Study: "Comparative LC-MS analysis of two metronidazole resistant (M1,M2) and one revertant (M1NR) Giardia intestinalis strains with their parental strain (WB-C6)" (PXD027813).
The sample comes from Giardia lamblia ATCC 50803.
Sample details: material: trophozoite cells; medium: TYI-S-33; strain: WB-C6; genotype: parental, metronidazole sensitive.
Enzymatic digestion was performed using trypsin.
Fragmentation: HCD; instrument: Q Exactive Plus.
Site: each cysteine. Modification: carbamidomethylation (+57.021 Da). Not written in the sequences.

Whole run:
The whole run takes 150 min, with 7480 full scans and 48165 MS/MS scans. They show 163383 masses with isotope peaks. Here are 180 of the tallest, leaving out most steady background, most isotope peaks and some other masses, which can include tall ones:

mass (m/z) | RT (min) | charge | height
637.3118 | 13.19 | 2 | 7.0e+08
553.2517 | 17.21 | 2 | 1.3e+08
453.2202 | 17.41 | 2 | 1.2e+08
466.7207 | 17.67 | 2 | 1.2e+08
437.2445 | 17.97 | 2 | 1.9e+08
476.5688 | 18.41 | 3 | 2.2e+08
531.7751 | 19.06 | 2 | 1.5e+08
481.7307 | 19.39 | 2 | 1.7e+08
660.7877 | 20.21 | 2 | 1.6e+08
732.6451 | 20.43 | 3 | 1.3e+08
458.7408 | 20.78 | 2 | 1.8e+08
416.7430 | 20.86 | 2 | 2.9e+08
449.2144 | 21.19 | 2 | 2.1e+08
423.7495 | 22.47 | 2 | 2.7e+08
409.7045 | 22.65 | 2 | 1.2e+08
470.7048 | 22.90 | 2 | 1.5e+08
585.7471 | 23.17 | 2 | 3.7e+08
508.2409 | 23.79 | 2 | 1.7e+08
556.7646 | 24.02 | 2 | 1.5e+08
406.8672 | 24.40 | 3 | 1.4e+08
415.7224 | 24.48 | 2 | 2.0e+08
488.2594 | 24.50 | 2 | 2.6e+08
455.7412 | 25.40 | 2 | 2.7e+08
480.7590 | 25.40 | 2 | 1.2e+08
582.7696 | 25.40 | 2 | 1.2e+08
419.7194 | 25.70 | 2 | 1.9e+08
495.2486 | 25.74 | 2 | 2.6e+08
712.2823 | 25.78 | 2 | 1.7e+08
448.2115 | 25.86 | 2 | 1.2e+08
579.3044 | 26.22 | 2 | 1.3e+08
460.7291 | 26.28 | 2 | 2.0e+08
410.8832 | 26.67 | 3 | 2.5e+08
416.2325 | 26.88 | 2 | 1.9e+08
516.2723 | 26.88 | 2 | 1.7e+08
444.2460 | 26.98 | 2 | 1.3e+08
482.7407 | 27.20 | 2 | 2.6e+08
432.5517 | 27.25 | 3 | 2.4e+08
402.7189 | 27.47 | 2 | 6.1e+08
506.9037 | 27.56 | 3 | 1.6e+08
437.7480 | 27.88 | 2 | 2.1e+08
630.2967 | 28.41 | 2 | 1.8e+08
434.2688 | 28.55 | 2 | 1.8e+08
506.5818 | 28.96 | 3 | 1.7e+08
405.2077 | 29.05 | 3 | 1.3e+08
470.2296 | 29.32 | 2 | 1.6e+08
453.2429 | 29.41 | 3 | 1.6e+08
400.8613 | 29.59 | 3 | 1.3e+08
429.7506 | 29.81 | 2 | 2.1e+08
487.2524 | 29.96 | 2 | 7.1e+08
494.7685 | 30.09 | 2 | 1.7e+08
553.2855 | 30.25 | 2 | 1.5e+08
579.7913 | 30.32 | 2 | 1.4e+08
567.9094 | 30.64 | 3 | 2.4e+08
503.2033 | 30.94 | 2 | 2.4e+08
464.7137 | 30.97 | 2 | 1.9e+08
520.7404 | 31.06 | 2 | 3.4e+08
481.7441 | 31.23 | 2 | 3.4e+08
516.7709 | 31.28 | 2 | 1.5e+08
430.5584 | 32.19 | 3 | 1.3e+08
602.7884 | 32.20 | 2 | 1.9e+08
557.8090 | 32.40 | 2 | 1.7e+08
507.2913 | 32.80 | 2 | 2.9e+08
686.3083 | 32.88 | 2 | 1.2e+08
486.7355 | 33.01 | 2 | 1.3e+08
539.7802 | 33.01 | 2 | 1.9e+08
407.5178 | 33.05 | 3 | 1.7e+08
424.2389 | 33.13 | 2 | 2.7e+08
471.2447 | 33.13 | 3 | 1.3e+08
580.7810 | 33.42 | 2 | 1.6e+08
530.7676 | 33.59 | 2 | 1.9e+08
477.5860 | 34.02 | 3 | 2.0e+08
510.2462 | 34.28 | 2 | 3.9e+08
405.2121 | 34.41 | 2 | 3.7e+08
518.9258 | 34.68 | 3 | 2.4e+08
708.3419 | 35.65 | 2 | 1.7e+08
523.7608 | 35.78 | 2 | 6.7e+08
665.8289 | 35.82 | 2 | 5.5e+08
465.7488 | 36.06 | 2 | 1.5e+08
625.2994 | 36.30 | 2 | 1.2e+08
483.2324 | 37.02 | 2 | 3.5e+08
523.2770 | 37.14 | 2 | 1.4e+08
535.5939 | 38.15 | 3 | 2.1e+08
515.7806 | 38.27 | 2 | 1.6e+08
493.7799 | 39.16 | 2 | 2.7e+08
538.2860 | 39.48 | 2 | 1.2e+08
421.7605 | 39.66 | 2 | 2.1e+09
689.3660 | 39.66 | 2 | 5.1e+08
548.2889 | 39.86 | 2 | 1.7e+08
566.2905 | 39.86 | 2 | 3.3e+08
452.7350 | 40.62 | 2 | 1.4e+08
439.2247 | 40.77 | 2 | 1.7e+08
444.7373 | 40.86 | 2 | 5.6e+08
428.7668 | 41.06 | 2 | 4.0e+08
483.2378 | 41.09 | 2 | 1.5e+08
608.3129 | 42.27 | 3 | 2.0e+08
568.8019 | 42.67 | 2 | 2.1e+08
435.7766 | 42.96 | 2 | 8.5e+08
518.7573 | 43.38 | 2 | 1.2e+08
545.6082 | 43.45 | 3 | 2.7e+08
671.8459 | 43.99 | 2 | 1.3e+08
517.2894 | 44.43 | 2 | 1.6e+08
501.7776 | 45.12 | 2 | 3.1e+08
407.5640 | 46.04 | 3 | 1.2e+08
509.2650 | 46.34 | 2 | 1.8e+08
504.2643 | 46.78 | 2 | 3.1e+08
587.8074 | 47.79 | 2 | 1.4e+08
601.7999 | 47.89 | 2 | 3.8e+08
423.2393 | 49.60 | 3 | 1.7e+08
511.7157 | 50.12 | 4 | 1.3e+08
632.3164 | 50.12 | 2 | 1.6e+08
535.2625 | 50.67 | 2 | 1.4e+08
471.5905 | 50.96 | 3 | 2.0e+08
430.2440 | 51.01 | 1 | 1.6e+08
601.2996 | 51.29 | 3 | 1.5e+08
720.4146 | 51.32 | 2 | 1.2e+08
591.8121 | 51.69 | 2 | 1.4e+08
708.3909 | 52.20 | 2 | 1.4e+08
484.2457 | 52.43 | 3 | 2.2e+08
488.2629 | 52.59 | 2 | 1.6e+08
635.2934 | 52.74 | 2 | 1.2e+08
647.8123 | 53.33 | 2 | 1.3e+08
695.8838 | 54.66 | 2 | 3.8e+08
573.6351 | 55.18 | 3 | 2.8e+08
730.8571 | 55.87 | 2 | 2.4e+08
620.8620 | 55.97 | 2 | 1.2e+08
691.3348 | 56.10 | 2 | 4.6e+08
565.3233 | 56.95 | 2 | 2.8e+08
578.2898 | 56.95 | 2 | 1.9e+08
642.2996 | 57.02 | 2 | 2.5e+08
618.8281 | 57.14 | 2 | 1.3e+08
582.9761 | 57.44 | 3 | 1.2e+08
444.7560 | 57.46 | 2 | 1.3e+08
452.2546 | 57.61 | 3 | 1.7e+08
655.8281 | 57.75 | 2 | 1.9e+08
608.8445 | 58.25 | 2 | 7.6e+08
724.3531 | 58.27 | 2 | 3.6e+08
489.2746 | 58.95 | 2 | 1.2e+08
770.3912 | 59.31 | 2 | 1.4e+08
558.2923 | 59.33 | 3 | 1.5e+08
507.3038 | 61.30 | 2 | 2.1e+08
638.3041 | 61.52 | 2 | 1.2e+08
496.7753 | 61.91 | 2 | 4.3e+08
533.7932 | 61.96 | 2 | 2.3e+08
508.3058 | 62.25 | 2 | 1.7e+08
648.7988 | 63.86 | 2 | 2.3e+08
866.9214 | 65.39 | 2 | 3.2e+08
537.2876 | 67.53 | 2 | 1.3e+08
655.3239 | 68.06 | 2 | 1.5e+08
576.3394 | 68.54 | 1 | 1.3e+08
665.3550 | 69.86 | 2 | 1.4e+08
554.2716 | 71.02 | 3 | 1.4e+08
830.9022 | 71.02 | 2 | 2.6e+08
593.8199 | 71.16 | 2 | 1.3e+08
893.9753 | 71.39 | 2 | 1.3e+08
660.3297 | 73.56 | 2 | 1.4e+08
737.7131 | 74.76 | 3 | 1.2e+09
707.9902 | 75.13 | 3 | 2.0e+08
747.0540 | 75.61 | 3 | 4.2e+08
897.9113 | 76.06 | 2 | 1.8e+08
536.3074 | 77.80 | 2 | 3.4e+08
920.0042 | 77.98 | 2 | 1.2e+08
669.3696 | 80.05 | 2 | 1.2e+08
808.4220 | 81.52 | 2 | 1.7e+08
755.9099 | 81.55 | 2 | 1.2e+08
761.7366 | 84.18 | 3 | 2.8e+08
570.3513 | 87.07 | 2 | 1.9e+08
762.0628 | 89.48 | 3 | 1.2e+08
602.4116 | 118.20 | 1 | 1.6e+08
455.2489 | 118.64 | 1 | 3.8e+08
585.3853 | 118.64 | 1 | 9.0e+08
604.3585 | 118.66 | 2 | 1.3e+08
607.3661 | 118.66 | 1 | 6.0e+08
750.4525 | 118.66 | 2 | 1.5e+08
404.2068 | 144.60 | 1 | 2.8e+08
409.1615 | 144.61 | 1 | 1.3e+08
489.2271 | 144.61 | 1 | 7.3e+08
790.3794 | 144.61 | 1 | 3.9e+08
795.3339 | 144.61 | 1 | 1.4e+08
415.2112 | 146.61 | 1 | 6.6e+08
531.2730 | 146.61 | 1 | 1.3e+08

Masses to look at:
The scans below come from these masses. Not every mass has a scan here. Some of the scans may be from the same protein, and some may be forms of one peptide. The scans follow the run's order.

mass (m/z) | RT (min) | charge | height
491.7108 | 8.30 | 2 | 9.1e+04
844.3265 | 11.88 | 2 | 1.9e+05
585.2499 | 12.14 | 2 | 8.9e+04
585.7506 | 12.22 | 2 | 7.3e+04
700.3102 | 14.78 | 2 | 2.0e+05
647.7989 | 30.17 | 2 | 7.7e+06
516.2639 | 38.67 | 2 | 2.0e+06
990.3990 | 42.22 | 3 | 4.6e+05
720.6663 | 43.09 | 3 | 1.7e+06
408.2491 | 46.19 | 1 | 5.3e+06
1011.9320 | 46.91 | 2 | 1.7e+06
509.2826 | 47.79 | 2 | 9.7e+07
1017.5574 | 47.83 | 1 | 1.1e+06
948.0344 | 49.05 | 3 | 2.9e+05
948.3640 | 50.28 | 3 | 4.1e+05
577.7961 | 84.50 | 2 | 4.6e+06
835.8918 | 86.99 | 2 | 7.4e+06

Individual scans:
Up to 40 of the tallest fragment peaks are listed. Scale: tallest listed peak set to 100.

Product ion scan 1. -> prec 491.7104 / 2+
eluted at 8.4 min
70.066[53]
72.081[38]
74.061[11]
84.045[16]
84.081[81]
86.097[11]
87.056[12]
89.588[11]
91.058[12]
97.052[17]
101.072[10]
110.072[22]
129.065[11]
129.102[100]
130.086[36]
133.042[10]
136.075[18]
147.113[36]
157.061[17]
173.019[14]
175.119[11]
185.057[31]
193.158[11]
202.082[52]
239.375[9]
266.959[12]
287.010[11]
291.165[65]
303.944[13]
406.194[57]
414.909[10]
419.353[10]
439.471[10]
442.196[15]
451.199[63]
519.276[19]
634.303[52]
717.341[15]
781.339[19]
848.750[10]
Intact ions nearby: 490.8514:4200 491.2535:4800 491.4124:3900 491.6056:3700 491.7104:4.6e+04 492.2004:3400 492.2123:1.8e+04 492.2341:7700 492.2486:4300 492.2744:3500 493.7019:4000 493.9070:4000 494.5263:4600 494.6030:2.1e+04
Candidate: SNM(+15.99)DIDGSK
Reliability: 99%
Ion assignments:
mz,ion
84.081,immonium K-17
86.097,immonium L/I
87.056,immonium N
129.102,y1-18
130.086,y1-17
147.113,y1
185.057,b2-17
202.082,b2
291.165,y3
406.194,y4
519.276,y5
634.303,y6
717.341,y7-64
781.339,y7

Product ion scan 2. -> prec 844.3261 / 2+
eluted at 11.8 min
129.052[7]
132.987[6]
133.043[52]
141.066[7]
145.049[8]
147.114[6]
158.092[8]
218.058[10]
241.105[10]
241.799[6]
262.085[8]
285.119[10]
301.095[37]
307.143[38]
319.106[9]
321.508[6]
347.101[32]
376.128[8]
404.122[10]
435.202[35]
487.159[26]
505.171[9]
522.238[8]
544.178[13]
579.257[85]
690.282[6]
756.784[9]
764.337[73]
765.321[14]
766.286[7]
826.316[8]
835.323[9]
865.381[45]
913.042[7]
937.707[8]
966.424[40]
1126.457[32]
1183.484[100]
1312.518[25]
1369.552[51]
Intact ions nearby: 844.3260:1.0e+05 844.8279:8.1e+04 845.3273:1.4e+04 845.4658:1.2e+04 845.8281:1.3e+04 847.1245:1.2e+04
Candidate: GTCGEGCTTGQGSGACK
Reliability: 99%
Ion assignments:
mz,ion
133.043,immonium C(cam)
141.066,b2-18
147.114,y1
218.058,int. CG
262.085,int. TC
301.095,b3-18
307.143,y2
319.106,b3
347.101,int. CGE
376.128,b4
404.122,int. CGEG
435.202,y4
487.159,b5-18
505.171,b5
522.238,y5
544.178,b6-18
579.257,y6
690.282,y7-17
756.784,y15-17^2+
764.337,y8
835.323,precursor-18^2+
865.381,y9
966.424,y10
1126.457,y11
1183.484,y12
1312.518,y13
1369.552,y14

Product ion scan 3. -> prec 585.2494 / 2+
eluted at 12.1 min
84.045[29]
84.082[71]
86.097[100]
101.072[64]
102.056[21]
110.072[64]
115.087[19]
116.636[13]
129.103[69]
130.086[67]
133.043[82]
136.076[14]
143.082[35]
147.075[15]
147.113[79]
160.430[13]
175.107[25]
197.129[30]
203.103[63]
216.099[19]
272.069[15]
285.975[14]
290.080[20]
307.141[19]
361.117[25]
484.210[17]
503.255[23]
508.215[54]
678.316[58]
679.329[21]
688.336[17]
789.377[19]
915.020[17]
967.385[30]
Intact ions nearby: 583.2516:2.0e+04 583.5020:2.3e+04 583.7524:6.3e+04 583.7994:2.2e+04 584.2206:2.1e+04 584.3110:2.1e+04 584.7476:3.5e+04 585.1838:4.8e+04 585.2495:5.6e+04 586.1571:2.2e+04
Candidate: TTCEAVSNCK
Reliability: 99%
Ion assignments:
mz,ion
84.045,immonium E-18
84.082,immonium K-17
102.056,immonium E
129.103,y1-18
130.086,y1-17
133.043,immonium C(cam)
147.113,y1
175.107,a2
203.103,b2
307.141,y2
361.117,int. CEA
484.210,y8^2+
508.215,y4
678.316,y6
967.385,y8

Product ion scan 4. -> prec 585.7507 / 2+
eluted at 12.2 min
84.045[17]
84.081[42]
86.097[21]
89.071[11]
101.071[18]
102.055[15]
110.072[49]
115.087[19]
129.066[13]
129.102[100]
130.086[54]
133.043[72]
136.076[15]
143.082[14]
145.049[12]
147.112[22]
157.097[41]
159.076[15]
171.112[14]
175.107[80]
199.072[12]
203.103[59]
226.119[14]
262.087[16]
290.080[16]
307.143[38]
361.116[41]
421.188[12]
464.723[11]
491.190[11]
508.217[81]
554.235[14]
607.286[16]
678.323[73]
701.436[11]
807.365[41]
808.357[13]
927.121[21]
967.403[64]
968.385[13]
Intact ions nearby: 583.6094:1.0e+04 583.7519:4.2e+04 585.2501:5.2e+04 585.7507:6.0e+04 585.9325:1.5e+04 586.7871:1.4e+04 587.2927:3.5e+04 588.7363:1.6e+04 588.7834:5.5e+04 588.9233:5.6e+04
Candidate: TTCEAVSNCK picked at isotope +1
Reliability: 99%
Ion assignments:
mz,ion
84.045,immonium E-18
84.081,immonium K-17
102.055,immonium E
129.102,y1-18
130.086,y1-17
133.043,immonium C(cam)
147.112,y1
171.112,int. AV
175.107,a2
203.103,b2
262.087,int. TC
290.080,int. CE
307.143,y2
361.116,int. CEA
421.188,y3
491.190,y4-17
508.217,y4
607.286,y5
678.323,y6
807.365,y7
967.403,y8

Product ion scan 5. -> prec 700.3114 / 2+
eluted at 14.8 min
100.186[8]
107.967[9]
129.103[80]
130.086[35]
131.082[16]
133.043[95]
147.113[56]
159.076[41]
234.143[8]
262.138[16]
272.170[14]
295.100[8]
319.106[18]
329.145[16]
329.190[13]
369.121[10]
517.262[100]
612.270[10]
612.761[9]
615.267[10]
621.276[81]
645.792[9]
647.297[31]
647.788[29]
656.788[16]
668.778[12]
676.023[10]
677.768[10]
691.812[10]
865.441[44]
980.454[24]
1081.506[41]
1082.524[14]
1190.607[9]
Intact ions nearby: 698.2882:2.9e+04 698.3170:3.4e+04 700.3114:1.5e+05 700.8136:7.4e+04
Candidate: SACTDGYKPSADK
Reliability: 99%
Ion assignments:
mz,ion
129.103,y1-18
130.086,y1-17
131.082,a2
133.043,immonium C(cam)
147.113,y1
159.076,b2
262.138,y2
319.106,b3
517.262,y5
612.270,y11-18^2+
612.761,y11-17^2+
621.276,y11^2+
647.788,y12-18^2+
656.788,y12^2+
865.441,y8
980.454,y9
1081.506,y10

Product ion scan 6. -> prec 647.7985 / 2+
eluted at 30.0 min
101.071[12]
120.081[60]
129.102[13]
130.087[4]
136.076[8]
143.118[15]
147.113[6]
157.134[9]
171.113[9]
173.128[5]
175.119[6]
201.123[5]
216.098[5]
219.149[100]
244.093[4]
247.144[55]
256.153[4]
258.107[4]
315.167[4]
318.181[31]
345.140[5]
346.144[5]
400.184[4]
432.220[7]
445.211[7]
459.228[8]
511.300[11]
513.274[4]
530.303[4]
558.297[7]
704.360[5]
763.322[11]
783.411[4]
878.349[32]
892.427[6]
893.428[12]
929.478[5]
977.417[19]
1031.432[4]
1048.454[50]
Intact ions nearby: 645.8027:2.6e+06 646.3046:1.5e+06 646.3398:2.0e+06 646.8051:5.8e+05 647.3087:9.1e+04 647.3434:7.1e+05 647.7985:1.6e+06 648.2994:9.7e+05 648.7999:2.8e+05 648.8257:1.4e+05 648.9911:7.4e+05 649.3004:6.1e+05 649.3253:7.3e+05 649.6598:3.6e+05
Candidate: FVAVDDSENGNK
Reliability: 99%
Ion assignments:
mz,ion
120.081,immonium F
129.102,y1-18
130.087,y1-17
143.118,int. VA-28
147.113,y1
171.113,int. VA
216.098,int. EN-28
219.149,a2
244.093,int. EN
247.144,b2
318.181,b3
432.220,y4
763.322,y7
878.349,y8
977.417,b9
1031.432,y10-17
1048.454,y10

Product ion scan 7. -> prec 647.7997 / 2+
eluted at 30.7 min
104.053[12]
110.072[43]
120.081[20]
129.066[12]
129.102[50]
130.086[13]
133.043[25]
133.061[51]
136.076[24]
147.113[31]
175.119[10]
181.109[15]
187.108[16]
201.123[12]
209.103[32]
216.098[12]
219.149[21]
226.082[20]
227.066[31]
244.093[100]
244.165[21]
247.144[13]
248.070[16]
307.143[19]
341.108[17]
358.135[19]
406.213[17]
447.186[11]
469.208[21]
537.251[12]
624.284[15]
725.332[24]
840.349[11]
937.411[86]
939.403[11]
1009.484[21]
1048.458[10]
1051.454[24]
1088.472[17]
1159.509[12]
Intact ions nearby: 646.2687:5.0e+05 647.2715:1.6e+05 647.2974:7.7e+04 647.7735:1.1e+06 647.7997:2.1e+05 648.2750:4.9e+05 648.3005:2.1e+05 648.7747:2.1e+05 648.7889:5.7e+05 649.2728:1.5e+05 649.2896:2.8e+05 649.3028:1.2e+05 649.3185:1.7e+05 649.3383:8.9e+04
The same precursor as scan 6. The peaks in common include that scan's b2, y1 and y10.
Candidate: FVAVDDSENGNK
Reliability: 60%
Ion assignments:
mz,ion
120.081,immonium F
129.102,y1-18
130.086,y1-17
147.113,y1
219.149,a2
247.144,b2
1048.458,y10

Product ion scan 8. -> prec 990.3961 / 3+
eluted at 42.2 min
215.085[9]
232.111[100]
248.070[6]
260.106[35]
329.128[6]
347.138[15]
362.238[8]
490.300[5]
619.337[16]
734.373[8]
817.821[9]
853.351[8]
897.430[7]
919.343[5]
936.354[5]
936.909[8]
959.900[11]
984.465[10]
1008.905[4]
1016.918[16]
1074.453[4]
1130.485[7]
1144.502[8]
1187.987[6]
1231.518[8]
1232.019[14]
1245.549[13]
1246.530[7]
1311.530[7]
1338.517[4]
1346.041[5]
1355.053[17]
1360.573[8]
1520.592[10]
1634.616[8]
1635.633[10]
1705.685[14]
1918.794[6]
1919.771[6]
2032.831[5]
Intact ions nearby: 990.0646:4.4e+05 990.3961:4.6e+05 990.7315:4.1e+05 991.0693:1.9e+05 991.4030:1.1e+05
Candidate: CVSCSDNLNGGVANCDTCSYDEQSKK picked at isotope +1
Reliability: 99%
Ion assignments:
mz,ion
232.111,a2
248.070,int. SC
260.106,b2
329.128,b3-18
347.138,b3
362.238,y3
490.300,y4
619.337,y5
734.373,y6
817.821,y13^2+
853.351,y14^2+
897.430,y7
919.343,b8-17
936.354,b8
959.900,y17^2+
984.465,y8
1016.918,y18^2+
1130.485,y20^2+
1144.502,y9
1187.987,y21^2+
1231.518,y22^2+
1232.019,y22^2+ isotope
1245.549,y10
1311.530,y23^2+
1346.041,y24-18^2+
1355.053,y24^2+
1360.573,y11
1520.592,y12
1634.616,y13
1635.633,y13 isotope
1705.685,y14
1918.794,y17
2032.831,y18

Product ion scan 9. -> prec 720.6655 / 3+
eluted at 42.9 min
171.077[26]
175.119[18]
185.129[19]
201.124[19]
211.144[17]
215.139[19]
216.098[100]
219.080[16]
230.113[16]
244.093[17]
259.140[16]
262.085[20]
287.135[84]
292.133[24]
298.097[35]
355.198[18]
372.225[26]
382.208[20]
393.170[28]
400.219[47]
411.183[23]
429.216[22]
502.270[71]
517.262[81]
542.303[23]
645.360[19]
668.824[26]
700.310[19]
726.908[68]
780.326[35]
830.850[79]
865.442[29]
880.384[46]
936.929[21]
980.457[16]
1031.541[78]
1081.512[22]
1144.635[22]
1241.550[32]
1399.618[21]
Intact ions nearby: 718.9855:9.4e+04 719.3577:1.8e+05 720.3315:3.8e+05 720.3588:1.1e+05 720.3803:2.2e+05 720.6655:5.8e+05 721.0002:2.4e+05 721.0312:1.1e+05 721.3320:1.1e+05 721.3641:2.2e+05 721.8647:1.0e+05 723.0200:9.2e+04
Candidate: SGAALVTCSACTDGYKPSADK picked at isotope +1
Reliability: 99%
Ion assignments:
mz,ion
185.129,int. AL
201.124,int. VT
216.098,b3
259.140,a4
262.085,int. TC
287.135,b4
372.225,a5
382.208,b5-18
400.219,b5
517.262,y5
645.360,y6
700.310,y13^2+
780.326,y14^2+
830.850,y15^2+
865.442,y8
880.384,y16^2+
936.929,y17^2+
1081.512,y10
1241.550,y11
1399.618,y13

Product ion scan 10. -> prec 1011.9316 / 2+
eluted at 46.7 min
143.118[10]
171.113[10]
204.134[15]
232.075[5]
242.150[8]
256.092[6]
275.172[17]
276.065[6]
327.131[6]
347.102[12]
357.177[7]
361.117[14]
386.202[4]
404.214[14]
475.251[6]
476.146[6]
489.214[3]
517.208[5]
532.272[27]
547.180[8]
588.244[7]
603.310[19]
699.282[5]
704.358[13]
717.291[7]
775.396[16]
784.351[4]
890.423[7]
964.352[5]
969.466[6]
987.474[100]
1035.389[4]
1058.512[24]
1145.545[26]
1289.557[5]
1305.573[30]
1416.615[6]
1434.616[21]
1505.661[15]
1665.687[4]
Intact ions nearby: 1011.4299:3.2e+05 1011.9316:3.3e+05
Candidate: GIADCAECSAPDATAGAEAGK picked at isotope +1
Reliability: 99%
Ion assignments:
mz,ion
143.118,a2
171.113,b2
204.134,y2
232.075,int. CA
242.150,b3
275.172,y3
276.065,int. DC
347.102,int. ADC
357.177,b4
361.117,int. CAE
386.202,y4-18
404.214,y4
475.251,y5
476.146,int. DCAE
489.214,a5
517.208,b5
532.272,y6
588.244,b6
603.310,y7
699.282,b7-18
704.358,y8
717.291,b7
775.396,y9
890.423,y10
964.352,b9
969.466,y11-18
987.474,y11
1035.389,b10
1058.512,y12
1145.545,y13
1305.573,y14
1416.615,y15-18
1434.616,y15
1505.661,y16
1665.687,y17

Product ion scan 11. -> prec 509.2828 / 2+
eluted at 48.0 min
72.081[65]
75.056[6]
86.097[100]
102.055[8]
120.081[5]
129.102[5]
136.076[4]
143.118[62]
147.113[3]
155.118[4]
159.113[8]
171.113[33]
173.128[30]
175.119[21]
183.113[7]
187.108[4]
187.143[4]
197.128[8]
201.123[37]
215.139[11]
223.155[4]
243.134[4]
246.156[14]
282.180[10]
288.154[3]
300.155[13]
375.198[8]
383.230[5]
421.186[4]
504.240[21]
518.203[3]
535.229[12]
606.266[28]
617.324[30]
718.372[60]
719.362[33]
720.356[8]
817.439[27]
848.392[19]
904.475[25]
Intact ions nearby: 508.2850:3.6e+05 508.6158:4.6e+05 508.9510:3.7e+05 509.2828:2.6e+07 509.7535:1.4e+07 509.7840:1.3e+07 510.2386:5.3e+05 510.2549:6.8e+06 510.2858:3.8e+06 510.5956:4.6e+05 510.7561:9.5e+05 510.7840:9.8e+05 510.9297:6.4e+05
Candidate: LSVTLEEAR
Reliability: 99%
Ion assignments:
mz,ion
72.081,immonium V
86.097,immonium L/I
102.055,immonium E
159.113,int. SV-28
173.128,a2
175.119,y1
183.113,b2-18
187.108,int. SV
187.143,int. TL-28
197.128,int. TL-18
201.123,b2
215.139,int. TL
243.134,int. LE
246.156,y2
282.180,b3-18
288.154,int. SVT
375.198,y3
383.230,b4-18
504.240,y4
617.324,y5
718.372,y6
817.439,y7
904.475,y8
Looks chimeric with: GIEIANMDR, 2+, precursor 509.75. Ions: b2 171.113, b3 300.155, y3 421.186, y4 535.229, y5 606.266, y7 848.392

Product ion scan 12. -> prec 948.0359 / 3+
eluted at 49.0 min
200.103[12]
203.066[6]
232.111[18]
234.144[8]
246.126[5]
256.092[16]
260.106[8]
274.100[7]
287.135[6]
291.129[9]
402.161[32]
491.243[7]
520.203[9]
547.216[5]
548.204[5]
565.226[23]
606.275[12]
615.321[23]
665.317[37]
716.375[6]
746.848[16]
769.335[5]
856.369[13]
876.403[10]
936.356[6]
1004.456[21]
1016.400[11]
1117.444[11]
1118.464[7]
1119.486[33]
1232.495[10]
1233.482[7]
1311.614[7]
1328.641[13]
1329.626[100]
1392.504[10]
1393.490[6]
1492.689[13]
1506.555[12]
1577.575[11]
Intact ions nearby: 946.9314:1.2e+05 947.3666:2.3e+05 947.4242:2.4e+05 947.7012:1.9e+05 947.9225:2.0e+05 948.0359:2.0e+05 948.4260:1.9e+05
Candidate: CVSCSDNLNGGVANCDTCSYDEQSK picked at isotope +2
Reliability: 98%
Ion assignments:
mz,ion
232.111,a2
234.144,y2
246.126,y4^2+
260.106,b2
491.243,y4
606.275,y5
769.335,y6
856.369,y7
936.356,b8
1016.400,y8
1117.444,y9
1392.504,y11
1506.555,y12
1577.575,y13

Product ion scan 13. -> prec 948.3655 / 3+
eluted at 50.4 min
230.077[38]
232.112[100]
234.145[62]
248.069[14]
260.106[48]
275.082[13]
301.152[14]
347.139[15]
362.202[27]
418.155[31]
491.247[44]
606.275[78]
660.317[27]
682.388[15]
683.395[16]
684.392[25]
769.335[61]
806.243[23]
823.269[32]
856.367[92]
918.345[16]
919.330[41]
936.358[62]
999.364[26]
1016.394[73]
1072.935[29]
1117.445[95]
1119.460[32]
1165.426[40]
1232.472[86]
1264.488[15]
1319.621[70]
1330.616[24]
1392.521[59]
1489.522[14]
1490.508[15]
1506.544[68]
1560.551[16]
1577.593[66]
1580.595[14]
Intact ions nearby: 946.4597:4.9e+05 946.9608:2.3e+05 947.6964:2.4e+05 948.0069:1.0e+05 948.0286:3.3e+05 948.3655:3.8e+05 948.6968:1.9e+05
Candidate: CVSCSDNLN(+0.98)GGVANCDTCSYDEQSK picked at isotope +2
Reliability: 90%
Ion assignments:
mz,ion
230.077,int. DN
232.112,a2
234.145,y2
248.069,int. SC
260.106,b2
275.082,int. NC
347.139,b3
362.202,y3
491.247,y4
606.275,y5
769.335,y6
806.243,b7-17
823.269,b7
856.367,y7
918.345,b8-18
919.330,b8-17
936.358,b8
999.364,y8-17
1016.394,y8
1117.445,y9
1165.426,b11
1232.472,y10
1264.488,b12
1489.522,y12-17
1506.544,y12
1560.551,y13-17
1577.593,y13

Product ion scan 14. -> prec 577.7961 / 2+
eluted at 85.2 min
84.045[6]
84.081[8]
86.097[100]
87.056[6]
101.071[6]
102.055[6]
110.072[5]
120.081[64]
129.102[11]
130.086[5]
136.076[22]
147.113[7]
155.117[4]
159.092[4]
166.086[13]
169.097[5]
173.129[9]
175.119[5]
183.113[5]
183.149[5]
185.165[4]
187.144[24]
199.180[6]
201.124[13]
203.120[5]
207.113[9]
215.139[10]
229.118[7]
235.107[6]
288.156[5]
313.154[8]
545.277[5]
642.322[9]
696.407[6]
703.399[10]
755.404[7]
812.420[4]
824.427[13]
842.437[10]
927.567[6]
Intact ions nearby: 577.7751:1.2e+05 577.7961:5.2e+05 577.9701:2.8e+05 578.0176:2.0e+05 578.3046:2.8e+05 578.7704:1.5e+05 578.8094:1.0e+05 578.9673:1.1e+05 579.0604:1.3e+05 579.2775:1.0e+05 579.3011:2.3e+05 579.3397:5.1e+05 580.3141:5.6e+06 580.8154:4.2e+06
Candidate: RPDSSVISFF
Reliability: 75%
Ion assignments:
mz,ion
86.097,immonium L/I
120.081,immonium F
166.086,y1
173.129,int. IS-28
183.113,int. IS-18
201.124,int. IS
207.113,int. SF-28
235.107,int. SF
313.154,y2
642.322,b6
755.404,b7
824.427,b8-18
842.437,b8

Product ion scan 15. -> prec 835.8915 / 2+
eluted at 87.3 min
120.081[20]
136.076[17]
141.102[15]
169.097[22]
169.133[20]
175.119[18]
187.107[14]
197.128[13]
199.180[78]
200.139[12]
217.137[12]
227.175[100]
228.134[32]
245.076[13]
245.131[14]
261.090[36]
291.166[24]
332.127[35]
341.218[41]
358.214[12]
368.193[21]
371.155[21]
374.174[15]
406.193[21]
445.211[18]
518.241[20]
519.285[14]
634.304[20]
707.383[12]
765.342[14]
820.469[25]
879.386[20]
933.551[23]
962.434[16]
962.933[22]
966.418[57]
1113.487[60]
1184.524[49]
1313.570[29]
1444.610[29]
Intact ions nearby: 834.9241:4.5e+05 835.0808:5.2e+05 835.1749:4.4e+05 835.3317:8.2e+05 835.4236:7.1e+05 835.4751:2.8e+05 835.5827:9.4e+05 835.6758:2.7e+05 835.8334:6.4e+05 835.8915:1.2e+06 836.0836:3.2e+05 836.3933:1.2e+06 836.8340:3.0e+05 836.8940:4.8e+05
Against scan 1, this peptide measures about 688.36 Da heavier. Shared peaks include that scan's y3, y4 and y6.
Candidate: ILMEAFSNMDIDGSK
Reliability: 99%
Ion assignments:
mz,ion
120.081,immonium F
199.180,a2
217.137,int. LM-28
227.175,b2
245.131,int. LM
261.090,int. ME
291.166,y3
332.127,int. MEA
358.214,b3
374.174,y7-18^2+
406.193,y4
445.211,int. LMEA
634.304,y6
765.342,y7
879.386,y8
966.418,y9
1113.487,y10
1184.524,y11
1313.570,y12
1444.610,y13

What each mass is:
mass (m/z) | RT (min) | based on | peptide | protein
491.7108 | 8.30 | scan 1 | SNM(+15.99)DIDGSK | Uncharacterized protein (A8BHN6)
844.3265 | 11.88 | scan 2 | GTCGEGCTTGQGSGACK | a variant or close relative of TSA 417
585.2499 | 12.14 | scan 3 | TTCEAVSNCK | TSA 417
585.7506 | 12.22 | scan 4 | TTCEAVSNCK picked at isotope +1 | TSA 417
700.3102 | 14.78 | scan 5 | SACTDGYKPSADK | TSA 417
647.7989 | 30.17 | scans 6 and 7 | FVAVDDSENGNK | TSA 417
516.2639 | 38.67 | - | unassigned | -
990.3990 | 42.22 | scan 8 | CVSCSDNLNGGVANCDTCSYDEQSKK picked at isotope +1 | TSA 417
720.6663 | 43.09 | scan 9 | SGAALVTCSACTDGYKPSADK picked at isotope +1 | TSA 417
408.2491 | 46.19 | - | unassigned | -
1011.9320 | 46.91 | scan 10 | GIADCAECSAPDATAGAEAGK picked at isotope +1 | TSA 417
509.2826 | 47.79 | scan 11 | LSVTLEEAR | Uncharacterized protein (A8BHN6)
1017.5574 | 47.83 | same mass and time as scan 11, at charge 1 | LSVTLEEAR | Uncharacterized protein (A8BHN6)
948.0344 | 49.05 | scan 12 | CVSCSDNLNGGVANCDTCSYDEQSK picked at isotope +2 | TSA 417
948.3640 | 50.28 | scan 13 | CVSCSDNLN(+0.98)GGVANCDTCSYDEQSK picked at isotope +2 | TSA 417
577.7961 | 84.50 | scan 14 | RPDSSVISFF (uncertain) | Uncharacterized protein (A8BHN6), if the peptide is right
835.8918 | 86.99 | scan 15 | ILMEAFSNMDIDGSK | Uncharacterized protein (A8BHN6)

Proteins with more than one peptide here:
- Scans 1, 11 and 15: 3 peptides of Uncharacterized protein (GL50803_0021628, A8BHN6). These scans cover residues 360-383 of its 383 residues. Scan 14 may belong here too.
- Scans 2, 3, 4, 5, 6, 8, 9, 10, 12 and 13: 8 peptides of Major surface-labeled trophozoite antigen 417 (TSA 417, P21849) or of its close relatives. Scan 7 may belong here too.